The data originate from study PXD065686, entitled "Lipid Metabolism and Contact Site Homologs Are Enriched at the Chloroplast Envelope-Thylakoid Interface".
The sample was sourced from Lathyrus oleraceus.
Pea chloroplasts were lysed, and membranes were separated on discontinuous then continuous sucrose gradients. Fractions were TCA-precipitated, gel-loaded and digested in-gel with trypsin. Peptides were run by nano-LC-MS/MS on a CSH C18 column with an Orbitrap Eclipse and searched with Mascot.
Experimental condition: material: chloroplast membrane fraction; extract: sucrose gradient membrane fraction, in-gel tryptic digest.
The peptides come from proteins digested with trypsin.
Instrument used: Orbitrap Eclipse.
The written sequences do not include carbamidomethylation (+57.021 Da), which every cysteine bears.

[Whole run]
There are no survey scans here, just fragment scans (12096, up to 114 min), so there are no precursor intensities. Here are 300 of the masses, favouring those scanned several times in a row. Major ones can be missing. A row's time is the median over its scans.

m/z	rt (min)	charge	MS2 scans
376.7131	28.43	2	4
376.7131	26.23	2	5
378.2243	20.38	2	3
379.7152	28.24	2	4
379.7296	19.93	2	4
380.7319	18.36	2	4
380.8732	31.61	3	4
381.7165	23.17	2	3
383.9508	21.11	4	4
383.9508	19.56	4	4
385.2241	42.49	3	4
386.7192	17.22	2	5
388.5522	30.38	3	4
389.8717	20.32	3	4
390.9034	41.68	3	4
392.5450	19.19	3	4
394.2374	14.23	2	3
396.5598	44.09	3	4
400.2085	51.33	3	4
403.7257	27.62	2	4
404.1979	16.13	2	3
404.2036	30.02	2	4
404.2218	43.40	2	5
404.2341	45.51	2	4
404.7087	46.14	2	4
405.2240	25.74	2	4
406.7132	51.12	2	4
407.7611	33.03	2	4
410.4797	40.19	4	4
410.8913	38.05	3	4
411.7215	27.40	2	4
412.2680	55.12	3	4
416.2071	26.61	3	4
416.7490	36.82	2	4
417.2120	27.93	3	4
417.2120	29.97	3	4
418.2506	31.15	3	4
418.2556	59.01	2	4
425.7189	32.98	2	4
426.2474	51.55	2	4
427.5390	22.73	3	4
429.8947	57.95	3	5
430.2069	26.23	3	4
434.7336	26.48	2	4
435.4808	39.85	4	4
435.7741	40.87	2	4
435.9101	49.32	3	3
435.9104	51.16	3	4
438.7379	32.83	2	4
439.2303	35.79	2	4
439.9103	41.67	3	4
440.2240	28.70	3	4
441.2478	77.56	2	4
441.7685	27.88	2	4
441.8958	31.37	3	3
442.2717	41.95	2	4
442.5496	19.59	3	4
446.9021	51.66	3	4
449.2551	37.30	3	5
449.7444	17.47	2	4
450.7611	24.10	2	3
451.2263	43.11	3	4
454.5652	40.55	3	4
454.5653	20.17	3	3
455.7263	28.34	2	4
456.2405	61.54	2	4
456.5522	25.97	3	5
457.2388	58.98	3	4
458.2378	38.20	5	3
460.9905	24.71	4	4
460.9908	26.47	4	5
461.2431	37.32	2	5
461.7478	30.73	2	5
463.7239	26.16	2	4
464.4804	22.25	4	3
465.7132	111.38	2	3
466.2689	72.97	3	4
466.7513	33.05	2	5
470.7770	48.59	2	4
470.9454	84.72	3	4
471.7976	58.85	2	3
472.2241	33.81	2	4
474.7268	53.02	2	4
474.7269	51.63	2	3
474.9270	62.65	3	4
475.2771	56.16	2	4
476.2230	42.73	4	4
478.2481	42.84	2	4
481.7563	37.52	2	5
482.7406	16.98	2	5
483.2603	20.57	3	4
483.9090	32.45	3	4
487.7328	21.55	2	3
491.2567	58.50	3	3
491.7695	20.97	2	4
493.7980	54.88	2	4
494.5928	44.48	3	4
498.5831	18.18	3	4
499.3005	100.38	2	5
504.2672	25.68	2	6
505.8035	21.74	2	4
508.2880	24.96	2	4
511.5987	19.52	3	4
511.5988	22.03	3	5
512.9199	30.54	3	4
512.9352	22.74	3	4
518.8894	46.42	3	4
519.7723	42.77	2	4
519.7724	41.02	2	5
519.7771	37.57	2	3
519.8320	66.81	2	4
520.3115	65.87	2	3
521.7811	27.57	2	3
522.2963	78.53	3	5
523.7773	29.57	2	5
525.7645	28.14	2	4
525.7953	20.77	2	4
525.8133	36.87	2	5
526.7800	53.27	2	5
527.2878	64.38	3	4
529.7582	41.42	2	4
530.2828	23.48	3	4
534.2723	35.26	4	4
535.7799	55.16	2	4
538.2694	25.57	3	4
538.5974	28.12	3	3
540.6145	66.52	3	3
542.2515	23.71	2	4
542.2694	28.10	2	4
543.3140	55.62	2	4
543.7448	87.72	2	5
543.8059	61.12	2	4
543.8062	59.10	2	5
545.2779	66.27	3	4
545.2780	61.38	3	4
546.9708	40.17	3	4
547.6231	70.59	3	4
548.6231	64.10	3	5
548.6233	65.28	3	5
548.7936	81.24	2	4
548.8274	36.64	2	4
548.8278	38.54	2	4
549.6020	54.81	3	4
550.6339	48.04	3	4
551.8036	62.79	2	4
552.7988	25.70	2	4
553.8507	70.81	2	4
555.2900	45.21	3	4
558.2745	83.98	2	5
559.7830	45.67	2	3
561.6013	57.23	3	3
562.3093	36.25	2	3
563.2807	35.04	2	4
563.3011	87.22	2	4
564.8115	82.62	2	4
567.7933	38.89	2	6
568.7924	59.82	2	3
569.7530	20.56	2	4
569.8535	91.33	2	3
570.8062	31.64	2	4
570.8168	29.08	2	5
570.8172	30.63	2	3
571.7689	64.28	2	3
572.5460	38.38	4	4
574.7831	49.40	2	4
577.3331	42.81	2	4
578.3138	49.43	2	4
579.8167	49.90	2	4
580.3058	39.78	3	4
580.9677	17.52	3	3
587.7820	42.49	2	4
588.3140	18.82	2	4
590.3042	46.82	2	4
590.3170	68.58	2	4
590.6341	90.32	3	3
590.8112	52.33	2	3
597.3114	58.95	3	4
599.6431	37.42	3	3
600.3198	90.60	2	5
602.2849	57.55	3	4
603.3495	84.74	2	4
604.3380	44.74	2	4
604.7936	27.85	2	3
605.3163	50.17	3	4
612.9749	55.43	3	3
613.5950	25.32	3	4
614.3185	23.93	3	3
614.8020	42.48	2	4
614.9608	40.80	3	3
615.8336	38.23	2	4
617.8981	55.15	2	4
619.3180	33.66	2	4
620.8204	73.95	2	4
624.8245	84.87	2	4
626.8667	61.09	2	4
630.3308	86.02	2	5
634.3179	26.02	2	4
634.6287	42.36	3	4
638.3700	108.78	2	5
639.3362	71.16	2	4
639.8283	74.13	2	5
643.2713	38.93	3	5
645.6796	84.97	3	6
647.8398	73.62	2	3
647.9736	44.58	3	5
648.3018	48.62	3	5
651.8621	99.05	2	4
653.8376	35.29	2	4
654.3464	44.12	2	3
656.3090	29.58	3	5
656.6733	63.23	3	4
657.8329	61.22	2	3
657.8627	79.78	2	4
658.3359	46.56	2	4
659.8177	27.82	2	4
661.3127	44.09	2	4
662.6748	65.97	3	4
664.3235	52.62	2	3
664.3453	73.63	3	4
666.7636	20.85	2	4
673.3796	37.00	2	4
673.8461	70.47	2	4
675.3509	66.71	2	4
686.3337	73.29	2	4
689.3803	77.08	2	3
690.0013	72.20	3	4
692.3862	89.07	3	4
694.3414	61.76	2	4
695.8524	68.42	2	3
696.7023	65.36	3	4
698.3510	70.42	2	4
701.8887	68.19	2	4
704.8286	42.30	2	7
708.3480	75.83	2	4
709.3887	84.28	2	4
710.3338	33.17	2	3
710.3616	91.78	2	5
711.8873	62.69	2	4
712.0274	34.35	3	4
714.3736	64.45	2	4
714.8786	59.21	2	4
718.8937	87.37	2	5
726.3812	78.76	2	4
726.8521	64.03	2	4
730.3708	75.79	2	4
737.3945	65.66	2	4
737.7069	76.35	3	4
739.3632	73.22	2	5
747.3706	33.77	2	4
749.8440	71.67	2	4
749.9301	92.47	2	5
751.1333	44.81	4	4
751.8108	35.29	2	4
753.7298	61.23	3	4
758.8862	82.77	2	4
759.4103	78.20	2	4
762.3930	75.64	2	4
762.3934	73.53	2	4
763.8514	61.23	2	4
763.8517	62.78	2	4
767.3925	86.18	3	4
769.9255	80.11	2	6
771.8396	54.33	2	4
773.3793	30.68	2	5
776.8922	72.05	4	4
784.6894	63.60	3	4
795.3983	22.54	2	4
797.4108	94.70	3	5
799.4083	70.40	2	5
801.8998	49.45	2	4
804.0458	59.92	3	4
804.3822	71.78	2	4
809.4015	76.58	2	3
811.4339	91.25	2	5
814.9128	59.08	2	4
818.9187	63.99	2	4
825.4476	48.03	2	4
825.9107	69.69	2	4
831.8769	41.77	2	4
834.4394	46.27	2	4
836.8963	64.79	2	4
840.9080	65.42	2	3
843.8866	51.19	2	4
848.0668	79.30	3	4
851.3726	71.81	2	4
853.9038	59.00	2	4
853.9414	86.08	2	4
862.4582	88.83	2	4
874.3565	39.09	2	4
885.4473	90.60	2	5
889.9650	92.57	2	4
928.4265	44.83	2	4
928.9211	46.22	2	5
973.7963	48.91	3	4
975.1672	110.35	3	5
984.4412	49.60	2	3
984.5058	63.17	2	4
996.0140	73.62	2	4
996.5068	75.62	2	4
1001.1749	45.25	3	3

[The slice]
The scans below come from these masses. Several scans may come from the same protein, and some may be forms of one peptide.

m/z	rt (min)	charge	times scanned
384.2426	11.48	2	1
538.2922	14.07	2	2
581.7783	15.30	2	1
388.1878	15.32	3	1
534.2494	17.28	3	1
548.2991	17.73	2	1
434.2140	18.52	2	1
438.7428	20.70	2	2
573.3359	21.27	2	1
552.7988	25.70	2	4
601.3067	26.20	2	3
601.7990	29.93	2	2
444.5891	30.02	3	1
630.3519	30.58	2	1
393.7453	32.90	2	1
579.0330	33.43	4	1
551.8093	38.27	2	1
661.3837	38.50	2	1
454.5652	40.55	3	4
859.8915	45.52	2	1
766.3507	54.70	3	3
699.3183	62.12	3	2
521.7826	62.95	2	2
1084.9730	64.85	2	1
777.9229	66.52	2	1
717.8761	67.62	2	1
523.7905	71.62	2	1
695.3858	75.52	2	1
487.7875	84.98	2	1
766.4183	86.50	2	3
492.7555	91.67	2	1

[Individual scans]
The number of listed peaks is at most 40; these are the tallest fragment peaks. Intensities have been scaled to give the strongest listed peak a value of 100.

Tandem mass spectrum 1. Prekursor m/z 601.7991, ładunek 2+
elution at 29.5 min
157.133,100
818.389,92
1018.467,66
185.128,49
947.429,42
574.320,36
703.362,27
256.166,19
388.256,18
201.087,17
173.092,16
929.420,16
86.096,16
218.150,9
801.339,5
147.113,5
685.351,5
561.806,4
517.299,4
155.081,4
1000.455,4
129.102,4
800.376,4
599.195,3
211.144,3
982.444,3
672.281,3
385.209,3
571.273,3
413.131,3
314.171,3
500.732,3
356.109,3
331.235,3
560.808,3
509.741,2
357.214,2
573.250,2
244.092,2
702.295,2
Fragment matches: 147.113 (y1 +K), 218.150 (y2 +A), 331.235 (y3 +L), 388.256 (y4 +G), 517.299 (y5 +E), 574.320 (y6 +G), 703.362 (y7 +E), 818.389 (y8 +N[Deamidated]), 947.429 (y9 +E), 1018.467 (y10 +A), 509.741 (y10(2+)), 185.128 (b2 +AL), 256.166 (b3 +A), 385.209 (b4 +E), 129.102 (y1-H2O), 685.351 (y7-H2O), 800.376 (y8-H2O), 929.420 (y9-H2O), 1000.455 (y10-H2O), 500.732 (y10-H2O(2+)), 157.133 (a2), 357.214 (a4), 173.092 (internal-AE-CO), 201.087 (internal-AE), 244.092 (internal-GEG), 314.171 (internal-LAE), 86.096 (imm L/I)
Interpretation: ALAEN[Deamidated]EGEGLAK (confidence 0.99)
Protein: dihydrolipoyl dehydrogenase (KIW84_040884, A0A9D4X8H0)

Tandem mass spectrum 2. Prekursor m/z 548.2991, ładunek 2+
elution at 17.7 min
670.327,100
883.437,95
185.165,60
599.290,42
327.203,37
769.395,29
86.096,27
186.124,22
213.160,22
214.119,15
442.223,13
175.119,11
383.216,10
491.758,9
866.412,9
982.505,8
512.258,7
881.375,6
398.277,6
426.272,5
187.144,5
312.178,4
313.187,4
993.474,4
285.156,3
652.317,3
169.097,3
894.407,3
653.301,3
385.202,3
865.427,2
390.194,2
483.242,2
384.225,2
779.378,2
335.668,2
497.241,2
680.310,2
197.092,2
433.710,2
Fragment matches: 175.119 (y1 +R), 312.178 (y2 +H), 383.216 (y3 +A), 512.258 (y4 +E), 599.290 (y5 +S), 670.327 (y6 +A), 335.668 (y6(2+)), 769.395 (y7 +V), 385.202 (y7(2+)), 883.437 (y8 +N), 442.223 (y8(2+)), 982.505 (y9 +V), 491.758 (y9(2+)), 213.160 (b2 +IV), 327.203 (b3 +N), 426.272 (b4 +V), 652.317 (y6-H2O), 653.301 (y6-NH3), 865.427 (y8-H2O), 866.412 (y8-NH3), 433.710 (y8-NH3(2+)), 483.242 (y9-NH3(2+)), 185.165 (a2), 398.277 (a4), 186.124 (internal-VN-CO), 214.119 (internal-VN), 285.156 (internal-NVA), 313.187 (internal-VNV), 384.225 (internal-VNVA), 86.096 (imm L/I)
Interpretation: IVNVASEAHR (confidence 0.99)
Protein: Short-chain dehydrogenase TIC 32, chloroplastic (TIC32, Q6RVV4)

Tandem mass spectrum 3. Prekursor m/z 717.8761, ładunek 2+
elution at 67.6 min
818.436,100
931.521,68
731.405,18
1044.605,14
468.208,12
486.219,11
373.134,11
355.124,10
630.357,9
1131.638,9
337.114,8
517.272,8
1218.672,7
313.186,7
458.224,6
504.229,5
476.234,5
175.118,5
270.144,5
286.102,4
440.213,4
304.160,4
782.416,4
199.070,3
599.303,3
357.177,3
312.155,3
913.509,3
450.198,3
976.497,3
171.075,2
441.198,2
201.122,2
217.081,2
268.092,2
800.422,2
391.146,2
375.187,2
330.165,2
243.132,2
Fragment matches: 175.118 (y1 +R), 304.160 (y2 +E), 517.272 (y4 +NV), 630.357 (y5 +L), 731.405 (y6 +T), 818.436 (y7 +S), 931.521 (y8 +I), 1044.605 (y9 +L), 1131.638 (y10 +S), 1218.672 (y11 +S), 217.081 (b2 +ES), 391.146 (b4 +SS), 504.229 (b5 +L), 800.422 (y7-H2O), 913.509 (y8-H2O), 199.070 (b2-H2O), 286.102 (b3-H2O), 373.134 (b4-H2O), 486.219 (b5-H2O), 599.303 (b6-H2O), 476.234 (a5), 201.122 (internal-SL), 375.187 (internal-SSSL)
Interpretation: ESSSLISTLNVER (confidence 0.99)
Protein: NAD(P)H-quinone oxidoreductase subunit U, chloroplastic (KIW84_053025, A0A9D4WP75)

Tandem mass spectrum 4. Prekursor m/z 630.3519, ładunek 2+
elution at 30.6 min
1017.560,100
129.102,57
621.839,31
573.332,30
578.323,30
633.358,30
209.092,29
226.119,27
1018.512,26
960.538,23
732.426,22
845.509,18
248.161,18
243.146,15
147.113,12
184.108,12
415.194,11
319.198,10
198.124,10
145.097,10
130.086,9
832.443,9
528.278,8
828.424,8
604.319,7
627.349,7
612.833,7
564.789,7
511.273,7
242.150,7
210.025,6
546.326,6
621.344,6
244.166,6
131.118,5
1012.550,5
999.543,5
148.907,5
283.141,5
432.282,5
Fragment matches: 147.113 (y1 +K), 248.161 (y2 +T), 319.198 (y3 +A), 432.282 (y4 +L), 546.326 (y5 +N), 633.358 (y6 +S), 732.426 (y7 +V), 845.509 (y8 +L), 960.538 (y9 +D), 1017.560 (y10 +G), 573.332 (y11(2+) +K), 243.146 (b2 +NK), 415.194 (b4 +GD), 528.278 (b5 +L), 627.349 (b6 +V), 828.424 (b8 +SN), 1012.550 (b10 +LA), 129.102 (y1-H2O), 130.086 (y1-NH3), 999.543 (y10-H2O), 226.119 (b2-NH3), 283.141 (b3-NH3), 621.344 (precursor-H2O(2+)), 621.839 (precursor-NH3(2+))
Interpretation: NKGDLVSNLATK (confidence 0.99)
Protein: Inactive ATP-dependent zinc metalloprotease FTSHI 4 (KIW84_051984, A0A9D4WMH4)

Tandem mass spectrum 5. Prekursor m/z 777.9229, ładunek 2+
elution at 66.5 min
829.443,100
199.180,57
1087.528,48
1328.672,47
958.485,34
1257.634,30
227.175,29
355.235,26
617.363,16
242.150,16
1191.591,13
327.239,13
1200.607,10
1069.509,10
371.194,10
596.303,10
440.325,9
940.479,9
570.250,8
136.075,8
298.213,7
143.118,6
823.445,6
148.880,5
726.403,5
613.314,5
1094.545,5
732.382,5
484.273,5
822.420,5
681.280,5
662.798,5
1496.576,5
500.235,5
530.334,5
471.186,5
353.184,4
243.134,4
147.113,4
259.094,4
Fragment matches: 147.113 (y1 +K), 530.334 (y5), 617.363 (y6 +S), 732.382 (y7 +D), 829.443 (y8 +P), 958.485 (y9 +E), 1087.528 (y10 +E), 1200.607 (y11 +L), 1257.634 (y12 +G), 1328.672 (y13 +A), 227.175 (b2 +II), 298.213 (b3 +A), 355.235 (b4 +G), 726.403 (b7 +LEE), 940.479 (y9-H2O), 1069.509 (y10-H2O), 199.180 (a2), 327.239 (a4), 242.150 (internal-IAG), 243.134 (internal-LE), 259.094 (internal-EE), 371.194 (internal-AGLE), 471.186 (internal-PDSGN), 570.250 (internal-PDSGNV)
Interpretation: IIAGLEEPDSGNVIK (confidence 0.99)
Protein: ABC transporter F member 5 (KIW84_052087, A0A9D5AEN5)

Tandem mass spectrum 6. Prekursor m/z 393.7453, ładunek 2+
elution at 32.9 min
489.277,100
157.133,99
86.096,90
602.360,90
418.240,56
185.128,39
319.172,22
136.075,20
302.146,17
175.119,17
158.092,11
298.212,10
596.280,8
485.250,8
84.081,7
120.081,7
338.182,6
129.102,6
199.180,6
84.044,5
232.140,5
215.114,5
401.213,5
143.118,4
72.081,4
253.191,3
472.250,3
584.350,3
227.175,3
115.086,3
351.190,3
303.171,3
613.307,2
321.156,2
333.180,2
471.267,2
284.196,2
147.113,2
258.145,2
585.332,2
Fragment matches: 175.119 (y1 +R), 232.140 (y2 +G), 319.172 (y3 +S), 418.240 (y4 +V), 489.277 (y5 +A), 602.360 (y6 +L), 185.128 (b2 +AL), 298.212 (b3 +L), 158.092 (y1-NH3), 215.114 (y2-NH3), 302.146 (y3-NH3), 401.213 (y4-NH3), 471.267 (y5-H2O), 472.250 (y5-NH3), 584.350 (y6-H2O), 585.332 (y6-NH3), 157.133 (a2), 199.180 (internal-LL-CO), 227.175 (internal-LL), 258.145 (internal-AVS), 284.196 (internal-LAV), 72.081 (imm V), 86.096 (imm L/I)
Interpretation: ALLAVSGR (confidence 0.99)
Protein: a variant or close relative of dihydrolipoyl dehydrogenase (KIW84_040884, A0A9D4X8H0)

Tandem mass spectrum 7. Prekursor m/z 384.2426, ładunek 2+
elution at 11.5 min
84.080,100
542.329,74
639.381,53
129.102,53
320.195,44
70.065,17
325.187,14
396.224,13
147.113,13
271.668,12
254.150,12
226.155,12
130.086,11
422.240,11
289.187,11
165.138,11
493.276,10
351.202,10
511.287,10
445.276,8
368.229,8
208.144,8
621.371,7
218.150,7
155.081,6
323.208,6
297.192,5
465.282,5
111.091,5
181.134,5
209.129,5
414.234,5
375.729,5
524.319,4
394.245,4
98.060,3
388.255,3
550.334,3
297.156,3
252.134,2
Fragment matches: 147.113 (y1 +K), 218.150 (y2 +A), 289.187 (y3 +A), 388.255 (y4 +V), 445.276 (y5 +G), 542.329 (y6 +P), 271.668 (y6(2+)), 639.381 (y7 +P), 320.195 (y7(2+)), 226.155 (b2 +KP), 323.208 (b3 +P), 550.334 (b6 +GVA), 621.371 (b7 +A), 129.102 (y1-H2O), 130.086 (y1-NH3), 208.144 (b2-H2O), 209.129 (b2-NH3), 375.729 (precursor-NH3(2+)), 155.081 (internal-PG), 252.134 (internal-PPG), 254.150 (internal-PGV), 325.187 (internal-PGVA), 351.202 (internal-PPGV), 396.224 (internal-PGVAA), 422.240 (internal-PPGVA), 493.276 (internal-PPGVAA), 70.065 (imm P), 84.080 (imm K-NH3)
Interpretation: KPPGVAAK (confidence 0.99)
Protein: PsbP domain-containing protein 3 (KIW84_050260, A0A9D4WJ57)

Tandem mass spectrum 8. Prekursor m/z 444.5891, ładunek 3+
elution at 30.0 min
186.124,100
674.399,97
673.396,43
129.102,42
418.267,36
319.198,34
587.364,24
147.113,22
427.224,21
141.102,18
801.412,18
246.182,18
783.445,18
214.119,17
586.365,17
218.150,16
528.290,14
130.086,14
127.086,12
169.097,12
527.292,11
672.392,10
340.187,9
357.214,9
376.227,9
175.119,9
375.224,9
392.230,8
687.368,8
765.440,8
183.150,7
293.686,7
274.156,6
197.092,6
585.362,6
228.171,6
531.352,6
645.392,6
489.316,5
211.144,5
Fragment matches: 147.113 (y1 +K), 218.150 (y2 +A), 319.198 (y3 +T), 418.267 (y4 +V), 531.352 (y5 +I), 645.392 (y6 +N), 228.171 (b2 +VK), 687.368 (b7), 801.412 (b8 +N), 129.102 (y1-H2O), 130.086 (y1-NH3), 211.144 (b2-NH3)
Interpretation: VKIGSSDNIVTAK (confidence 0.99)
Protein: dihydrolipoyl dehydrogenase (KIW84_040884, A0A9D4X8H0)

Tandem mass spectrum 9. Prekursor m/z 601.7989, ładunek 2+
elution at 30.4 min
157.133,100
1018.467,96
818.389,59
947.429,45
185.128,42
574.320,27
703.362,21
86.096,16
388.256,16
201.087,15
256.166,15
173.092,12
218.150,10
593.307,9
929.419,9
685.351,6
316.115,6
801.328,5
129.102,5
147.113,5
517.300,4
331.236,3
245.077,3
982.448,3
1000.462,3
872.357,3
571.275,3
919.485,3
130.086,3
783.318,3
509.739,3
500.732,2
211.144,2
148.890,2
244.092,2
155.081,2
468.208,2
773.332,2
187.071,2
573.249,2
The same precursor as scan 1. The peaks in common include scan 1's y4, y5, y6, y7, y8, y9, y10 and y10(2+).
Fragment matches: 147.113 (y1 +K), 218.150 (y2 +A), 331.236 (y3 +L), 388.256 (y4 +G), 517.300 (y5 +E), 574.320 (y6 +G), 703.362 (y7 +E), 818.389 (y8 +N[Deamidated]), 947.429 (y9 +E), 1018.467 (y10 +A), 509.739 (y10(2+)), 185.128 (b2 +AL), 256.166 (b3 +A), 872.357 (b9), 129.102 (y1-H2O), 130.086 (y1-NH3), 685.351 (y7-H2O), 929.419 (y9-H2O), 1000.462 (y10-H2O), 500.732 (y10-H2O(2+)), 157.133 (a2), 173.092 (internal-AE-CO), 187.071 (internal-EG), 201.087 (internal-AE), 244.092 (internal-GEG), 245.077 (internal-EN[Deamidated]), 316.115 (internal-AEN[Deamidated]), 86.096 (imm L/I)
Interpretation: ALAEN[Deamidated]EGEGLAK (confidence 0.99)
Protein: dihydrolipoyl dehydrogenase (KIW84_040884, A0A9D4X8H0)

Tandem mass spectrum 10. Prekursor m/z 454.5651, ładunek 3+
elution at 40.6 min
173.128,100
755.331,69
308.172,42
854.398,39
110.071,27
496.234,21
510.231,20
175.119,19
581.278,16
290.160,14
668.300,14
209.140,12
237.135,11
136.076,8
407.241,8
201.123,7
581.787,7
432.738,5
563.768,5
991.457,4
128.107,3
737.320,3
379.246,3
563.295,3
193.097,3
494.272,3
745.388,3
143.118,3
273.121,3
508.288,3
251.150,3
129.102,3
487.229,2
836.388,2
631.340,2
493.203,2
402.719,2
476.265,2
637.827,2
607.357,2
Fragment matches: 175.119 (y1 +R), 510.231 (y4 +GYD), 668.300 (y6 +SA), 755.331 (y7 +S), 854.398 (y8 +V), 991.457 (y9 +H), 496.234 (y9(2+)), 637.827 (y12(2+) +LGL), 201.123 (b2 +SL), 508.288 (b5 +GLH), 607.357 (b6 +V), 273.121 (y2-NH3), 493.203 (y4-NH3), 737.320 (y7-H2O), 836.388 (y8-H2O), 487.229 (y9-H2O(2+)), 173.128 (a2), 209.140 (internal-HV-CO), 237.135 (internal-HV), 251.150 (internal-LH), 308.172 (internal-GLH), 407.241 (internal-GLHV), 110.071 (imm H), 136.076 (imm Y)
Interpretation: SLGLHVSSAGYDR (confidence 0.99)
Protein: dihydrolipoyl dehydrogenase (KIW84_040884, A0A9D4X8H0)

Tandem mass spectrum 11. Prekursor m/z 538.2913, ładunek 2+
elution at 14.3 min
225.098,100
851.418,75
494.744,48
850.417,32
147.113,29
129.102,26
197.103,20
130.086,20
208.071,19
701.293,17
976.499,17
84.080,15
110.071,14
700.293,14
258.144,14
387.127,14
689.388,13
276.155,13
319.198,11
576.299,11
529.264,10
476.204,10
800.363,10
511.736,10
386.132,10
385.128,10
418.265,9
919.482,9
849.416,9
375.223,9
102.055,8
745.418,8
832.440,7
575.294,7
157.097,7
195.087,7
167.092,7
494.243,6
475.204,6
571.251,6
Fragment matches: 147.113 (y1 +K), 319.198 (y3 +TA), 418.265 (y4 +V), 745.418 (y7 +NNV), 919.482 (y9 +SS), 976.499 (y10 +G), 157.097 (b2 +VG), 130.086 (y1-NH3), 129.102 (a2), 84.080 (imm K-NH3)
Interpretation: VGSSNNVVTAK (confidence 0.99)
Protein: a variant or close relative of dihydrolipoyl dehydrogenase (KIW84_040884, A0A9D4X8H0)

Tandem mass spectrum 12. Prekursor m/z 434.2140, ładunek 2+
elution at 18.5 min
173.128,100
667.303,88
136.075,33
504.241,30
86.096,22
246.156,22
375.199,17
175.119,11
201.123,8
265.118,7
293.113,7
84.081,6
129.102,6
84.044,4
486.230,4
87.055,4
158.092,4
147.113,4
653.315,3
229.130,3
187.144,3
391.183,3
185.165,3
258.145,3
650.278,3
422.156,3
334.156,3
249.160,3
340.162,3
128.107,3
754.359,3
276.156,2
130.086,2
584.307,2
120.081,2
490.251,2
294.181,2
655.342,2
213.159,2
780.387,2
Fragment matches: 175.119 (y1 +R), 246.156 (y2 +A), 375.199 (y3 +E), 504.241 (y4 +E), 667.303 (y5 +Y), 334.156 (y5(2+)), 780.387 (y6 +L), 201.123 (b2 +SL), 158.092 (y1-NH3), 229.130 (y2-NH3), 486.230 (y4-H2O), 650.278 (y5-NH3), 173.128 (a2), 265.118 (internal-YE-CO), 293.113 (internal-YE), 422.156 (internal-YEE), 84.044 (imm E-H2O), 86.096 (imm L/I), 136.075 (imm Y)
Interpretation: SLYEEAR (confidence 0.99)
Protein: Inactive ATP-dependent zinc metalloprotease FTSHI 2 (KIW84_058165, A0A9D5APW6)
Looks chimeric with: ITYVDEK (2+), giving 147.113 (y1), 276.156 (y2), 391.183 (y3), 490.251 (y4), 653.315 (y5), 754.359 (y6)

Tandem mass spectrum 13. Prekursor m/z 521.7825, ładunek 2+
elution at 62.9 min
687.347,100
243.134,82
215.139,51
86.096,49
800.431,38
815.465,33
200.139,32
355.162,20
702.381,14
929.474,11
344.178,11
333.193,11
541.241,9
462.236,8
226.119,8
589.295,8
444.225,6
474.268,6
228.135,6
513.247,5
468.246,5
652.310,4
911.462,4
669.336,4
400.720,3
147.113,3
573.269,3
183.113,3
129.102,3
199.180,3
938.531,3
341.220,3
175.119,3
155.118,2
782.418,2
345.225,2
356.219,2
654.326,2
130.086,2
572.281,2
Fragment matches: 147.113 (y1 +K), 333.193 (y2 +W), 462.236 (y3 +E), 687.347 (y5 +PQ), 344.178 (y5(2+)), 800.431 (y6 +I), 400.720 (y6(2+)), 929.474 (y7 +E), 243.134 (b2 +IE), 356.219 (b3 +I), 129.102 (y1-H2O), 130.086 (y1-NH3), 444.225 (y3-H2O), 572.281 (y4-H2O), 573.269 (y4-NH3), 669.336 (y5-H2O), 782.418 (y6-H2O), 911.462 (y7-H2O), 215.139 (a2), 226.119 (internal-PQ), 355.162 (internal-PQE), 468.246 (internal-EIPQ), 541.241 (internal-PQEW), 86.096 (imm L/I)
Interpretation: IEIPQEWK (confidence 0.99)
Protein: PsbP domain-containing protein 3 (KIW84_050260, A0A9D4WJ57)

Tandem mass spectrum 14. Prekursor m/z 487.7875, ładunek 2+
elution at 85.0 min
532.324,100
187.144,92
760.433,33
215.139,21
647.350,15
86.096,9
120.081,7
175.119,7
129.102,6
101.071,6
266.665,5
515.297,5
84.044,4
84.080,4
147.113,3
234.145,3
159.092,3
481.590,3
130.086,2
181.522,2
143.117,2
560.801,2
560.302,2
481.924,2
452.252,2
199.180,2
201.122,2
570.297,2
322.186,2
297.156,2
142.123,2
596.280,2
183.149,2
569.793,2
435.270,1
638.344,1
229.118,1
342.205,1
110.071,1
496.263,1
Fragment matches: 175.119 (y1 +R), 322.186 (y2 +F), 435.270 (y3 +L), 532.324 (y4 +P), 266.665 (y4(2+)), 647.350 (y5 +D), 760.433 (y6 +L), 215.139 (b2 +TL), 515.297 (y4-NH3), 187.144 (a2), 201.122 (internal-LD-CO), 229.118 (internal-LD), 86.096 (imm L/I), 120.081 (imm F)
Interpretation: TLLDPLFR (confidence 0.99)
Protein: Metallo-beta-lactamase domain-containing protein (KIW84_022515, A0A9D4YGH0)

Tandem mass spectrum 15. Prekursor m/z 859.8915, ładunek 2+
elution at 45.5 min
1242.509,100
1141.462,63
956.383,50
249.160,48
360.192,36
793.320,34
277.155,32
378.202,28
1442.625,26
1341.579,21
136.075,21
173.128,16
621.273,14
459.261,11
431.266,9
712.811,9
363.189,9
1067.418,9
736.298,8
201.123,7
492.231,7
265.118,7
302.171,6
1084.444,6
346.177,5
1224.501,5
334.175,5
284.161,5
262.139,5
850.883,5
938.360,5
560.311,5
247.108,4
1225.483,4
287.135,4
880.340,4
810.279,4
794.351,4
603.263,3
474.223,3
Fragment matches: 262.139 (y2 +DK), 363.189 (y3 +T), 492.231 (y4 +E), 621.273 (y5 +E), 736.298 (y6 +D), 793.320 (y7 +G), 956.383 (y8 +Y), 1084.444 (y9 +Q), 1141.462 (y10 +G), 1242.509 (y11 +T), 1341.579 (y12 +V), 1442.625 (y13 +T), 277.155 (b2 +LY), 378.202 (b3 +T), 474.223 (y4-H2O), 603.263 (y5-H2O), 1067.418 (y9-NH3), 1224.501 (y11-H2O), 1225.483 (y11-NH3), 712.811 (y13-H2O(2+)), 360.192 (b3-H2O), 459.261 (b4-H2O), 560.311 (b5-H2O), 249.160 (a2), 850.883 (precursor-H2O(2+)), 173.128 (internal-TV-CO), 201.123 (internal-TV), 247.108 (internal-YT-H2O), 265.118 (internal-YT), 284.161 (internal-TVT-H2O), 287.135 (internal-TGQ), 302.171 (internal-TVT), 136.075 (imm Y)
Interpretation: LYTVTGQYGDEETDK (confidence 0.99)
Protein: PsbP domain-containing protein 3 (KIW84_050260, A0A9D4WJ57)

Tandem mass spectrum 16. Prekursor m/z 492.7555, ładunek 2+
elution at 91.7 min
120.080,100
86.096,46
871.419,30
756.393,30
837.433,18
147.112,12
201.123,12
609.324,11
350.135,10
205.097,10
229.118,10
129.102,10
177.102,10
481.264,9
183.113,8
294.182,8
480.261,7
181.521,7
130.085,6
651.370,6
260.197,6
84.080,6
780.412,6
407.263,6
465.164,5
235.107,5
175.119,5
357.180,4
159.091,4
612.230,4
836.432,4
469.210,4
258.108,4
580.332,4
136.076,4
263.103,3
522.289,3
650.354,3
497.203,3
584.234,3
Fragment matches: 147.112 (y1 +K), 260.197 (y2 +L), 407.263 (y3 +F), 522.289 (y4 +D), 609.324 (y5 +S), 756.393 (y6 +F), 871.419 (y7 +D), 229.118 (b2 +ID), 129.102 (y1-H2O), 130.085 (y1-NH3), 201.123 (a2), 235.107 (internal-FS), 263.103 (internal-DF), 350.135 (internal-DFS), 465.164 (internal-DFSD), 497.203 (internal-FSDF), 84.080 (imm K-NH3), 86.096 (imm L/I), 120.080 (imm F)
Interpretation: IDFSDFLK (confidence 0.99)
Protein: Inactive ATP-dependent zinc metalloprotease FTSHI 4 (KIW84_051984, A0A9D4WMH4)

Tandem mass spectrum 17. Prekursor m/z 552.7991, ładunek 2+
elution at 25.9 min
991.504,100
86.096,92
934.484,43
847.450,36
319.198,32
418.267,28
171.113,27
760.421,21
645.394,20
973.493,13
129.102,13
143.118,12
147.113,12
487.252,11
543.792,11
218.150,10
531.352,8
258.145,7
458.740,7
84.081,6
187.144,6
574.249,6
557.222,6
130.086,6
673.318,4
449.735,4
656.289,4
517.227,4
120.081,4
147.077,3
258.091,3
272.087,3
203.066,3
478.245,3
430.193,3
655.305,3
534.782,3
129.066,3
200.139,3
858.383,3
Compared with scan 8, this peptide measures about 227.16 Da lighter. Shared peaks include that scan's y1, y2, y3, y4, y5 and y6. Moved by the same mass: scan 8's b8 to 574.249 (b6 here).
Fragment matches: 147.113 (y1 +K), 218.150 (y2 +A), 319.198 (y3 +T), 418.267 (y4 +V), 531.352 (y5 +I), 645.394 (y6 +N), 760.421 (y7 +D), 847.450 (y8 +S), 934.484 (y9 +S), 991.504 (y10 +G), 171.113 (b2 +IG), 258.145 (b3 +S), 574.249 (b6 +SDN), 129.102 (y1-H2O), 130.086 (y1-NH3), 200.139 (y2-H2O), 458.740 (y9-H2O(2+)), 973.493 (y10-H2O), 487.252 (y10-H2O(2+)), 557.222 (b6-NH3), 143.118 (a2), 543.792 (precursor-H2O(2+)), 203.066 (internal-SD), 430.193 (internal-SDNI), 84.081 (imm K-NH3), 86.096 (imm L/I)
Interpretation: IGSSDNIVTAK (confidence 0.99)
Protein: dihydrolipoyl dehydrogenase (KIW84_040884, A0A9D4X8H0)

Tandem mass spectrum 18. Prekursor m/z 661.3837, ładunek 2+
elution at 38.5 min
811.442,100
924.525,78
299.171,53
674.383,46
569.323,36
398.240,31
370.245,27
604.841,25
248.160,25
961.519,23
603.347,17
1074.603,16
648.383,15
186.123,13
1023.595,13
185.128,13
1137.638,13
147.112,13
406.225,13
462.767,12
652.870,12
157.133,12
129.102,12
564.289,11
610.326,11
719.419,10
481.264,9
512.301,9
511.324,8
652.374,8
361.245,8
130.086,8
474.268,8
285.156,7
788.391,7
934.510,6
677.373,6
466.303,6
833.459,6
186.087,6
Fragment matches: 147.112 (y1 +K), 248.160 (y2 +T), 361.245 (y3 +L), 603.347 (y5 +NQ), 674.383 (y6 +A), 811.442 (y7 +H), 406.225 (y7(2+)), 924.525 (y8 +L), 462.767 (y8(2+)), 1023.595 (y9 +V), 512.301 (y9(2+)), 1137.638 (y10 +N), 569.323 (y10(2+)), 604.841 (y11(2+) +A), 185.128 (b2 +LA), 299.171 (b3 +N), 398.240 (b4 +V), 511.324 (b5 +L), 648.383 (b6 +H), 719.419 (b7 +A), 833.459 (b8 +N), 961.519 (b9 +Q), 481.264 (b9(2+)), 1074.603 (b10 +L), 129.102 (y1-H2O), 130.086 (y1-NH3), 157.133 (a2), 370.245 (a4), 652.374 (precursor-H2O(2+)), 652.870 (precursor-NH3(2+)), 186.087 (internal-AN), 285.156 (internal-ANV)
Interpretation: LANVLHANQLTK (confidence 0.99)
Protein: Short-chain dehydrogenase TIC 32, chloroplastic (TIC32, Q6RVV4)

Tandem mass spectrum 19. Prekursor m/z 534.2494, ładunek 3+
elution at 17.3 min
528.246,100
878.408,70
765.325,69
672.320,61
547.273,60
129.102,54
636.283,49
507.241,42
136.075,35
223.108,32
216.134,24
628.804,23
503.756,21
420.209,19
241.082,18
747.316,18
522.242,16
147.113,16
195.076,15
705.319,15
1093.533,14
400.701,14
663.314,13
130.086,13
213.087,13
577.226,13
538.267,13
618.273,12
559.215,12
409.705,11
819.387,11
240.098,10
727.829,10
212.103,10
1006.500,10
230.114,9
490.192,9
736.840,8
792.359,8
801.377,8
Fragment matches: 147.113 (y1 +K), 420.209 (y4 +GSE), 507.241 (y5 +S), 636.283 (y6 +E), 765.325 (y7 +E), 878.408 (y8 +L), 1006.500 (y9 +K), 503.756 (y9(2+)), 1093.533 (y10 +S), 547.273 (y10(2+)), 628.804 (y11(2+) +Y), 672.320 (y12(2+) +S), 736.840 (y13(2+) +E), 129.102 (y1-H2O), 130.086 (y1-NH3), 618.273 (y6-H2O), 747.316 (y7-H2O), 538.267 (y10-H2O(2+)), 663.314 (y12-H2O(2+)), 240.098 (b2-H2O), 241.082 (b2-NH3), 490.192 (b4-H2O), 577.226 (b5-H2O), 705.319 (b6-H2O), 819.387 (b7-NH3), 409.705 (b7-H2O(2+)), 230.114 (a2), 528.246 (precursor-H2O(3+)), 216.134 (internal-SK), 136.075 (imm Y)
Interpretation: QESYSKLEESGSEK (confidence 0.99)
Protein: Plastid inner envelope membrane protein (FAX1, A0A0B4R6Z8)

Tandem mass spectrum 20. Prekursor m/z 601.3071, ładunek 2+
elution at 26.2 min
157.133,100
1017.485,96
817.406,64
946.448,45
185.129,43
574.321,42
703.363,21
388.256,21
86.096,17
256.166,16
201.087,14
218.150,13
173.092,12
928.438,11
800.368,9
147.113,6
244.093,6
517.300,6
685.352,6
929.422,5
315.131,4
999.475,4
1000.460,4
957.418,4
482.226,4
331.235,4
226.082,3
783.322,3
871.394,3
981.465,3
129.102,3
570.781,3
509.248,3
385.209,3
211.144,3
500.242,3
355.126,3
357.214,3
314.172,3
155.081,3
Compared with scan 9, the neutral mass is about 0.98 Da lighter. The peaks in common include that scan's b3, y1, y2, y3, y4, y5, y6 and y7. Shifted by that mass, divided by the ion's charge: scan 9's y8 to 817.406, y9 to 946.448, y10 to 1017.485, y10(2+) to 509.248.
Fragment matches: 147.113 (y1 +K), 218.150 (y2 +A), 331.235 (y3 +L), 388.256 (y4 +G), 517.300 (y5 +E), 574.321 (y6 +G), 703.363 (y7 +E), 817.406 (y8 +N), 946.448 (y9 +E), 1017.485 (y10 +A), 509.248 (y10(2+)), 185.129 (b2 +AL), 256.166 (b3 +A), 385.209 (b4 +E), 129.102 (y1-H2O), 685.352 (y7-H2O), 928.438 (y9-H2O), 929.422 (y9-NH3), 999.475 (y10-H2O), 1000.460 (y10-NH3), 500.242 (y10-H2O(2+)), 482.226 (b5-NH3), 157.133 (a2), 357.214 (a4), 173.092 (internal-AE-CO), 201.087 (internal-AE), 226.082 (internal-EN-H2O), 244.093 (internal-EN), 314.172 (internal-LAE), 315.131 (internal-AEN), 86.096 (imm L/I)
Interpretation: ALAENEGEGLAK (confidence 0.99)
Protein: dihydrolipoyl dehydrogenase (KIW84_040884, A0A9D4X8H0)

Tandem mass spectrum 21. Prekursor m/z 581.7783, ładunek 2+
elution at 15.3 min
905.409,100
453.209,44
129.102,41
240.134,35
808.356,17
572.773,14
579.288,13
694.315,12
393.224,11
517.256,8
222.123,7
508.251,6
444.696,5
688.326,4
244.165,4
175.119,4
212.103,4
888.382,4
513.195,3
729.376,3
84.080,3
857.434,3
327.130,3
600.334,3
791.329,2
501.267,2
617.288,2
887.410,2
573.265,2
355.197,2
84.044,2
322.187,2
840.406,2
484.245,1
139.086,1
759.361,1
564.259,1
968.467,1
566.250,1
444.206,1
Fragment matches: 175.119 (y1 +R), 322.187 (y2 +F), 393.224 (y3 +A), 508.251 (y4 +D), 579.288 (y5 +A), 694.315 (y6 +D), 808.356 (y7 +N), 905.409 (y8 +P), 453.209 (y8(2+)), 517.256 (y9(2+) +K), 355.197 (b3 +EKP), 791.329 (y7-NH3), 888.382 (y8-NH3), 444.206 (y8-H2O(2+)), 444.696 (y8-NH3(2+)), 240.134 (b2-H2O), 572.773 (precursor-H2O(2+)), 573.265 (precursor-NH3(2+)), 212.103 (internal-PN), 327.130 (internal-PND), 513.195 (internal-PNDAD), 84.044 (imm E-H2O), 84.080 (imm K-NH3)
Interpretation: EKPNDADAFR (confidence 0.99)
Protein: Uncharacterized protein (KIW84_076871, A0A9D5A003)

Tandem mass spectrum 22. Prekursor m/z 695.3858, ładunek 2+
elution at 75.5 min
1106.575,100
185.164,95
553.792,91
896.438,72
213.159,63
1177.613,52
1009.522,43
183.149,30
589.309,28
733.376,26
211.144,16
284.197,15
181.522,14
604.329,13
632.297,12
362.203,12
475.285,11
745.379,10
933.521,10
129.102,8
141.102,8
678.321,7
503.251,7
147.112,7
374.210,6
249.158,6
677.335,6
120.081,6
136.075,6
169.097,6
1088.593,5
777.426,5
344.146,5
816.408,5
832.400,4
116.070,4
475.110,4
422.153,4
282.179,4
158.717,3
Fragment matches: 147.112 (y1 +K), 362.203 (y3 +SQ), 475.285 (y4 +L), 604.329 (y5 +E), 733.376 (y6 +E), 896.438 (y7 +Y), 1009.522 (y8 +L), 1106.575 (y9 +P), 553.792 (y9(2+)), 1177.613 (y10 +A), 589.309 (y10(2+)), 213.159 (b2 +VI), 284.197 (b3 +A), 129.102 (y1-H2O), 185.164 (a2), 141.102 (internal-AP-CO), 169.097 (internal-AP), 183.149 (internal-PL-CO), 211.144 (internal-PL), 282.179 (internal-IAP), 374.210 (internal-PLY), 422.153 (internal-YEE), 503.251 (internal-PLYE), 632.297 (internal-PLYEE), 745.379 (internal-PLYEEL), 136.075 (imm Y)
Interpretation: VIAPLYEELSQK (confidence 0.99)
Protein: Thioredoxin F-type, chloroplastic (P29450)

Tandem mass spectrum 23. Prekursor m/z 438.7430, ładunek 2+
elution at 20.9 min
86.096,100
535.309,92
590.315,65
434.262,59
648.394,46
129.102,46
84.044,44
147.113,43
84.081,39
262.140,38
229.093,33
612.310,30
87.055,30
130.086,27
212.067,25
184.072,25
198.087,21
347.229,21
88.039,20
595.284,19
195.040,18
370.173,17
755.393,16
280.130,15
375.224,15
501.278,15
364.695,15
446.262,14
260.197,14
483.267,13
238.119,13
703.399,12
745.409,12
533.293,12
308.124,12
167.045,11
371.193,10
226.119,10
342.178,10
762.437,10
Fragment matches: 147.113 (y1 +K), 260.197 (y2 +L), 347.229 (y3 +S), 434.262 (y4 +S), 535.309 (y5 +T), 648.394 (y6 +L), 762.437 (y7 +N), 229.093 (b2 +NN), 342.178 (b3 +L), 129.102 (y1-H2O), 130.086 (y1-NH3), 745.409 (y7-NH3), 212.067 (b2-NH3), 87.055 (a1), 84.081 (imm K-NH3), 86.096 (imm L/I)
Interpretation: NNLTSSLK (confidence 0.99)
Protein: dihydrolipoyl dehydrogenase (KIW84_040884, A0A9D4X8H0)
Looks chimeric with: KNPGSQIGSAIDK (3+), giving 262.140 (y2), 375.224 (y3), 446.262 (y4), 533.293 (y5), 590.315 (y6), 612.310 (b6), 703.399 (y7)

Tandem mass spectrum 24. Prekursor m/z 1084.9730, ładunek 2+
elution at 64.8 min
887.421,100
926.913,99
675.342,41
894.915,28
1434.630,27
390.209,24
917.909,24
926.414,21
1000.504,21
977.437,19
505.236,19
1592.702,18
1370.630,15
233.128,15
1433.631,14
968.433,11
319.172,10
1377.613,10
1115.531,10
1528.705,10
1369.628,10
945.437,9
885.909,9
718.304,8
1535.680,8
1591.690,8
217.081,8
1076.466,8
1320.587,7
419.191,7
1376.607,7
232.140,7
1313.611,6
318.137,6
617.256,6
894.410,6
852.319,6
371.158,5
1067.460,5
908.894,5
Fragment matches: 232.140 (y2 +GR), 319.172 (y3 +S), 390.209 (y4 +A), 505.236 (y5 +D), 675.342 (y7 +GL), 887.421 (y9 +PN[Deamidated]), 1000.504 (y10 +L), 1115.531 (y11 +D), 1376.607 (y14 +GGM[Oxidation]), 1433.631 (y15 +G), 1591.690 (y17 +GT), 926.414 (y19(2+) +PY), 217.081 (b2 +TD), 1369.628 (y15-CH4SO), 894.410 (y19-CH4SO(2+)), 617.256 (b6-H2O), 718.304 (b7-H2O), 1076.466 (precursor-NH3(2+)), 419.191 (internal-TPYG), 1370.630 (y15-CH4SO+i), 1377.613 (y14+i)
Interpretation: TDTPYGTGGGM[Oxidation]DLPN[Deamidated]GLDASGR (confidence 0.99)
Protein: Photosystem II 10 kDa polypeptide, chloroplastic (KIW84_010153, A0A9D5BDU1)

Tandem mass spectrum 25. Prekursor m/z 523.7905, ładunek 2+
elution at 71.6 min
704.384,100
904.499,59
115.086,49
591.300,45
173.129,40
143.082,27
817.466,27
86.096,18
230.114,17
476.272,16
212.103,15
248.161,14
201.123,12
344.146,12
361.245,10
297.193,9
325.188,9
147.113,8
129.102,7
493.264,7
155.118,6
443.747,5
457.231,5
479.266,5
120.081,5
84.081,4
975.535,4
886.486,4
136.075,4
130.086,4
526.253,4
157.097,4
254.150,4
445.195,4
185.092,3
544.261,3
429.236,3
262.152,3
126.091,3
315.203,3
Fragment matches: 147.113 (y1 +K), 248.161 (y2 +T), 361.245 (y3 +L), 476.272 (y4 +D), 591.300 (y5 +D), 704.384 (y6 +L), 817.466 (y7 +L), 904.499 (y8 +S), 975.535 (y9 +A), 143.082 (b2 +AA), 230.114 (b3 +S), 129.102 (y1-H2O), 130.086 (y1-NH3), 886.486 (y8-H2O), 443.747 (y8-H2O(2+)), 479.266 (y9-H2O(2+)), 212.103 (b3-H2O), 325.188 (b4-H2O), 115.086 (a2), 173.129 (internal-SL-CO), 201.123 (internal-SL), 344.146 (internal-LDD), 429.236 (internal-SLLD), 445.195 (internal-DDLT), 457.231 (internal-LLDD), 84.081 (imm K-NH3), 86.096 (imm L/I)
Interpretation: AASLLDDLTK (confidence 0.99)
Protein: Uncharacterized protein (KIW84_076871, A0A9D5A003)

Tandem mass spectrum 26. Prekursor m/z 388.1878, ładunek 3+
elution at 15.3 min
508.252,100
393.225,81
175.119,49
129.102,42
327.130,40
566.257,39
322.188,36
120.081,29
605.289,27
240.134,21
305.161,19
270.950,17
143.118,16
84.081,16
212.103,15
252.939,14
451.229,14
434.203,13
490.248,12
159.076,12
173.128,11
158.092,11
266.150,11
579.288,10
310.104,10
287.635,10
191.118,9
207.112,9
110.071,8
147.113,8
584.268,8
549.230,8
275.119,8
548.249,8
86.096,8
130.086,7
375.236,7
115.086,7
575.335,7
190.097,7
The same neutral mass as scan 21, at another charge and at about the same time. The peaks in common include scan 21's y1, y2, y3, y4 and y5.
Fragment matches: 175.119 (y1 +R), 322.188 (y2 +F), 393.225 (y3 +A), 508.252 (y4 +D), 579.288 (y5 +A), 584.268 (b5), 158.092 (y1-NH3), 305.161 (y2-NH3), 240.134 (b2-H2O), 451.229 (b4-H2O), 566.257 (b5-H2O), 212.103 (internal-PN), 327.130 (internal-PND), 84.081 (imm K-NH3), 120.081 (imm F)
Interpretation: EKPNDADAFR (confidence 0.99)
Protein: Uncharacterized protein (KIW84_076871, A0A9D5A003)

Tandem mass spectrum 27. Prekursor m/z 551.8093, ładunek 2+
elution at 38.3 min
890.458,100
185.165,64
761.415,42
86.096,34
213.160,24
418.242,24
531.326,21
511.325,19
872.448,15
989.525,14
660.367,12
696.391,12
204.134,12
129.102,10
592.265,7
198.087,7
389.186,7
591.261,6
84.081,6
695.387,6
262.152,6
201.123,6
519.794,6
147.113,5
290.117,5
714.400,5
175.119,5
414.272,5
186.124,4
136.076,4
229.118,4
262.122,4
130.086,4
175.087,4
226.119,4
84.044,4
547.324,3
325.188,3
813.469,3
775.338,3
Fragment matches: 175.119 (y1 +R), 262.152 (y2 +S), 418.242 (y4 +GV), 531.326 (y5 +I), 660.367 (y6 +E), 761.415 (y7 +T), 890.458 (y8 +E), 989.525 (y9 +V), 213.160 (b2 +IV), 872.448 (y8-H2O), 185.165 (a2), 201.123 (internal-VE-CO), 229.118 (internal-VE), 84.044 (imm E-H2O), 86.096 (imm L/I)
Interpretation: IVETEIGVSR (confidence 0.99)
Protein: ABC transporter F member 5 (KIW84_052087, A0A9D5AEN5)

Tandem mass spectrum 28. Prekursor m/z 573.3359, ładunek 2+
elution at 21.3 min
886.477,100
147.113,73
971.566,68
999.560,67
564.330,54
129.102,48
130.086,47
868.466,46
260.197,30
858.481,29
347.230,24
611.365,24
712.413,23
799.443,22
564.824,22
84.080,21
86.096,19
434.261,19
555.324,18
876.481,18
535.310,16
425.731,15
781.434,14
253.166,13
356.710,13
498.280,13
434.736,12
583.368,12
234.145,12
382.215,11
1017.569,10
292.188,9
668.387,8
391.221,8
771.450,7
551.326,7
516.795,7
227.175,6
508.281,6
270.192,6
Against scan 23, the neutral mass is about 269.19 Da heavier. The peaks in common include scan 23's y1, y2, y3, y4 and y5. Moved by the same mass: that scan's b2 to 498.280 (b4 here), b3 to 611.365 (b5 here).
Fragment matches: 147.113 (y1 +K), 260.197 (y2 +L), 347.230 (y3 +S), 434.261 (y4 +S), 535.310 (y5 +T), 876.481 (y8 +NNL), 516.795 (y9(2+) +R), 270.192 (b2 +IR), 498.280 (b4 +NN), 611.365 (b5 +L), 712.413 (b6 +T), 356.710 (b6(2+)), 799.443 (b7 +S), 886.477 (b8 +S), 999.560 (b9 +L), 129.102 (y1-H2O), 130.086 (y1-NH3), 508.281 (y9-NH3(2+)), 253.166 (b2-NH3), 781.434 (b7-H2O), 391.221 (b7-H2O(2+)), 868.466 (b8-H2O), 434.736 (b8-H2O(2+)), 583.368 (a5), 771.450 (a7), 858.481 (a8), 971.566 (a9), 564.330 (precursor-H2O(2+)), 564.824 (precursor-NH3(2+)), 84.080 (imm K-NH3), 86.096 (imm L/I)
Interpretation: IRNNLTSSLK (confidence 0.99)
Protein: dihydrolipoyl dehydrogenase (KIW84_040884, A0A9D4X8H0)

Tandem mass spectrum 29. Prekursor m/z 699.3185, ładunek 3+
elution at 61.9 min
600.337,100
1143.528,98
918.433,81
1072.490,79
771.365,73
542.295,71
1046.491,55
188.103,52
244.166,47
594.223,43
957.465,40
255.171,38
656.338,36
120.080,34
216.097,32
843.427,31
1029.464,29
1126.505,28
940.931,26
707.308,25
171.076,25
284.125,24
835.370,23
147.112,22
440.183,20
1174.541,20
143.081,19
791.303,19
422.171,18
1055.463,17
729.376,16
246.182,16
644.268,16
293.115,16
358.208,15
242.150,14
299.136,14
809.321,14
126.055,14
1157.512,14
Fragment matches: 147.112 (y1 +K), 244.166 (y2 +P), 358.208 (y3 +N), 542.295 (y5 +PS), 656.338 (y6 +N), 771.365 (y7 +D), 918.433 (y8 +F), 1046.491 (y9 +Q), 1174.541 (y10 +Q), 940.931 (y16(2+)), 216.097 (b2 +NT), 809.321 (b7), 1029.464 (y9-NH3), 1157.512 (y10-NH3), 644.268 (b6-H2O), 791.303 (b7-H2O), 188.103 (a2), 242.150 (internal-LQ), 284.125 (internal-PDA), 299.136 (internal-NPS), 594.223 (internal-PDAYM[Oxidation]), 707.308 (internal-PDAYM[Oxidation]L), 120.080 (imm F)
Interpretation: NTPDAYM[Oxidation]LQQFDNPSNPK (confidence 0.99)
Protein: Cysteine synthase (KIW84_073094, A0A9D4VMZ2)

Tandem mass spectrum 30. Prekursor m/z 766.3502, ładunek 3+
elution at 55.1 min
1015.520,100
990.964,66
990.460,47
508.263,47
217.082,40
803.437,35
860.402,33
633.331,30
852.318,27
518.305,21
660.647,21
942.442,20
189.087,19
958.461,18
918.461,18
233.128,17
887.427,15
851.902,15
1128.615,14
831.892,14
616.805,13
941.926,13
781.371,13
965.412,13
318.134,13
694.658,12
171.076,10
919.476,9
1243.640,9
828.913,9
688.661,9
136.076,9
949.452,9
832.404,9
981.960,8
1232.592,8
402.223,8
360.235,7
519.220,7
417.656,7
Relative to scan 24, this peptide measures about 128.10 Da heavier. Shared peaks include scan 24's b2. Shifted by that mass: scan 24's y2 to 360.235 (y3 here), y4 to 518.305 (y5 here), y5 to 633.331 (y6 here), y7 to 803.437 (y8 here), y9 to 1015.520 (y10 here).
Fragment matches: 360.235 (y3 +GRK), 518.305 (y5 +AS), 633.331 (y6 +D), 803.437 (y8 +GL), 402.223 (y8(2+)), 918.461 (y9 +N[Deamidated]), 1015.520 (y10 +P), 508.263 (y10(2+)), 1243.640 (y12 +DL), 781.371 (y16(2+)), 831.892 (y17(2+) +T), 860.402 (y18(2+) +G), 941.926 (y19(2+) +Y), 990.460 (y20(2+) +P), 660.647 (y20(3+)), 217.082 (b2 +TD), 318.134 (b3 +T), 958.461 (y20-CH4SO(2+)), 189.087 (a2), 136.076 (imm Y), 990.964 (y20(2+)+i)
Interpretation: TDTPYGTGGGM[Oxidation]DLPN[Deamidated]GLDASGRK (confidence 0.99)
Protein: Photosystem II 10 kDa polypeptide, chloroplastic (KIW84_010153, A0A9D5BDU1)

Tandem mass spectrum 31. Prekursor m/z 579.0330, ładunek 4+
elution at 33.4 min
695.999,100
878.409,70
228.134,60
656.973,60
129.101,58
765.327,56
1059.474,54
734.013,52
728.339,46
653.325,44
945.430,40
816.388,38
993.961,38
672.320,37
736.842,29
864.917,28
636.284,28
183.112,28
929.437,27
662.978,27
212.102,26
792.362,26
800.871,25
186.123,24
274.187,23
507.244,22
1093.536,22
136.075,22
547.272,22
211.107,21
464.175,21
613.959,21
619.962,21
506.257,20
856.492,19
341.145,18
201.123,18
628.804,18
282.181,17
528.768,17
Compared with scan 19, this peptide measures about 712.38 Da heavier. The peaks in common include that scan's y6, y7, y8, y10, y10(2+), y11(2+), y12(2+) and y13(2+).
Fragment matches: 507.244 (y5), 636.284 (y6 +E), 765.327 (y7 +E), 878.409 (y8 +L), 1093.536 (y10 +SK), 547.272 (y10(2+)), 628.804 (y11(2+) +Y), 672.320 (y12(2+) +S), 736.842 (y13(2+) +E), 800.871 (y14(2+) +Q), 864.917 (y15(2+) +K), 929.437 (y16(2+) +E), 619.962 (y16(3+)), 993.961 (y17(2+) +E), 662.978 (y17(3+)), 695.999 (y18(3+) +V), 734.013 (y19(3+) +N), 228.134 (b2 +LN), 129.101 (y1-H2O), 792.362 (y14-NH3(2+)), 211.107 (b2-NH3), 136.075 (imm Y)
Interpretation: LNVEEKQESYSKLEESGSEK (confidence 0.99)
Protein: Plastid inner envelope membrane protein (FAX1, A0A0B4R6Z8)

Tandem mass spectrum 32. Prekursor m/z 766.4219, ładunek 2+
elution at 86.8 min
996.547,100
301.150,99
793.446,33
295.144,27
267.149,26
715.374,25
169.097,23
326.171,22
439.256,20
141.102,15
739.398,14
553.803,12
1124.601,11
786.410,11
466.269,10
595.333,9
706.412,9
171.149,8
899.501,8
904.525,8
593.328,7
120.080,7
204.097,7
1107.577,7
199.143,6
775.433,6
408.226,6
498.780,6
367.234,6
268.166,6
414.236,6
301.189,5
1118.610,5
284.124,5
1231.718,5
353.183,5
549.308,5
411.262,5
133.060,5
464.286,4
Fragment matches: 133.060 (y1 +N), 204.097 (y2 +A), 301.150 (y3 +P), 414.236 (y4 +I), 739.398 (y7 +PVE), 199.143 (b2 +VV), 793.446 (b8), 1118.610 (b11 +PVE), 284.124 (y3-NH3), 775.433 (b8-H2O), 171.149 (a2), 268.166 (internal-PGI), 326.171 (internal-VEP), 353.183 (internal-PTPG), 367.234 (internal-GIPV), 439.256 (internal-IPVE), 464.286 (internal-PGIPV), 466.269 (internal-PTPGI), 593.328 (internal-PGIPVE)
Interpretation: VVEPTPGIPVEIPAN (confidence 0.90)
Protein: Metallo-beta-lactamase domain-containing protein (KIW84_022515, A0A9D4YGH0)
Looks chimeric with: FFIQPLAPTEAAAR (2+), giving 295.144 (b2), 408.226 (b3), 715.374 (y7), 786.410 (y8), 996.547 (y10), 1124.601 (y11)

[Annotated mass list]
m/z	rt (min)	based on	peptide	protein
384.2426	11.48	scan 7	KPPGVAAK	PsbP domain-containing protein 3 (A0A9D4WJ57)
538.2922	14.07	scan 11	VGSSNNVVTAK	a variant or close relative of dihydrolipoyl dehydrogenase (A0A9D4X8H0)
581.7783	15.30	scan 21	EKPNDADAFR	Uncharacterized protein (A0A9D5A003)
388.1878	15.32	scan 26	EKPNDADAFR	Uncharacterized protein (A0A9D5A003)
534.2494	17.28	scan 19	QESYSKLEESGSEK	FAX1
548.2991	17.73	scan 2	IVNVASEAHR	TIC32
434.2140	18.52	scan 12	SLYEEAR	Inactive ATP-dependent zinc metalloprotease FTSHI 2 (A0A9D5APW6)
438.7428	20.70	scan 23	NNLTSSLK	dihydrolipoyl dehydrogenase (A0A9D4X8H0)
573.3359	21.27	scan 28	IRNNLTSSLK	dihydrolipoyl dehydrogenase (A0A9D4X8H0)
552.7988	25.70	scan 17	IGSSDNIVTAK	dihydrolipoyl dehydrogenase (A0A9D4X8H0)
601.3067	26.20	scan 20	ALAENEGEGLAK	dihydrolipoyl dehydrogenase (A0A9D4X8H0)
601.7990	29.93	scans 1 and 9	ALAEN[Deamidated]EGEGLAK	dihydrolipoyl dehydrogenase (A0A9D4X8H0)
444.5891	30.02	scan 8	VKIGSSDNIVTAK	dihydrolipoyl dehydrogenase (A0A9D4X8H0)
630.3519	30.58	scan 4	NKGDLVSNLATK	Inactive ATP-dependent zinc metalloprotease FTSHI 4 (A0A9D4WMH4)
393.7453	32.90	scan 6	ALLAVSGR	a variant or close relative of dihydrolipoyl dehydrogenase (A0A9D4X8H0)
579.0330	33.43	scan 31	LNVEEKQESYSKLEESGSEK	FAX1
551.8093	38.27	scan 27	IVETEIGVSR	ABC transporter F member 5 (A0A9D5AEN5)
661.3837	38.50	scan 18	LANVLHANQLTK	TIC32
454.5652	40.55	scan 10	SLGLHVSSAGYDR	dihydrolipoyl dehydrogenase (A0A9D4X8H0)
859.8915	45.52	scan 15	LYTVTGQYGDEETDK	PsbP domain-containing protein 3 (A0A9D4WJ57)
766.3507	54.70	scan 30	TDTPYGTGGGM[Oxidation]DLPN[Deamidated]GLDASGRK	Photosystem II 10 kDa polypeptide, chloroplastic (A0A9D5BDU1)
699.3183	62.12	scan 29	NTPDAYM[Oxidation]LQQFDNPSNPK	Cysteine synthase (A0A9D4VMZ2)
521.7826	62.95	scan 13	IEIPQEWK	PsbP domain-containing protein 3 (A0A9D4WJ57)
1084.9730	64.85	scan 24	TDTPYGTGGGM[Oxidation]DLPN[Deamidated]GLDASGR	Photosystem II 10 kDa polypeptide, chloroplastic (A0A9D5BDU1)
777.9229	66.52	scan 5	IIAGLEEPDSGNVIK	ABC transporter F member 5 (A0A9D5AEN5)
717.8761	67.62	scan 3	ESSSLISTLNVER	NAD(P)H-quinone oxidoreductase subunit U, chloroplastic (A0A9D4WP75)
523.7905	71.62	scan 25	AASLLDDLTK	Uncharacterized protein (A0A9D5A003)
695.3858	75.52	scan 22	VIAPLYEELSQK	Thioredoxin F-type, chloroplastic (P29450)
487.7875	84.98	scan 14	TLLDPLFR	Metallo-beta-lactamase domain-containing protein (A0A9D4YGH0)
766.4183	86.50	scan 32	VVEPTPGIPVEIPAN	Metallo-beta-lactamase domain-containing protein (A0A9D4YGH0)
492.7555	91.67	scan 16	IDFSDFLK	Inactive ATP-dependent zinc metalloprotease FTSHI 4 (A0A9D4WMH4)

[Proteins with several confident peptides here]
- Scans 1, 6, 8, 9, 10, 11, 17, 20, 23 and 28: 8 peptides of dihydrolipoyl dehydrogenase (KIW84_040884, A0A9D4X8H0) or of its close relatives.
- Scans 2 and 18: 2 peptides of Short-chain dehydrogenase TIC 32, chloroplastic (TIC32, Q6RVV4). These scans cover residues 166-175 and 204-215 of its 316 residues.
- Scans 4 and 16: 2 peptides of Inactive ATP-dependent zinc metalloprotease FTSHI 4 (KIW84_051984, A0A9D4WMH4). These scans cover residues 134-141 and 679-690 of its 842 residues.
- Scans 5 and 27: 2 peptides of ABC transporter F member 5 (KIW84_052087, A0A9D5AEN5). These scans cover residues 152-166 and 336-345 of its 702 residues.
- Scans 7, 13 and 15: 3 peptides of PsbP domain-containing protein 3 (KIW84_050260, A0A9D4WJ57). These scans cover residues 95-102, 164-171 and 213-227 of its 243 residues.
- Scans 14 and 32: 2 peptides of Metallo-beta-lactamase domain-containing protein (KIW84_022515, A0A9D4YGH0). These scans cover residues 167-174 and 328-342 of its 342 residues.
- Scans 19 and 31: 2 peptides of Plastid inner envelope membrane protein (FAX1, A0A0B4R6Z8). These scans cover residues 68-87 of its 232 residues.
- Scans 21, 25 and 26: 2 peptides of Uncharacterized protein (KIW84_076871, A0A9D5A003). These scans cover residues 222-241 of its 436 residues.
- Scans 24 and 30: 2 peptides of Photosystem II 10 kDa polypeptide, chloroplastic (KIW84_010153, A0A9D5BDU1). These scans cover residues 45-67 of its 210 residues.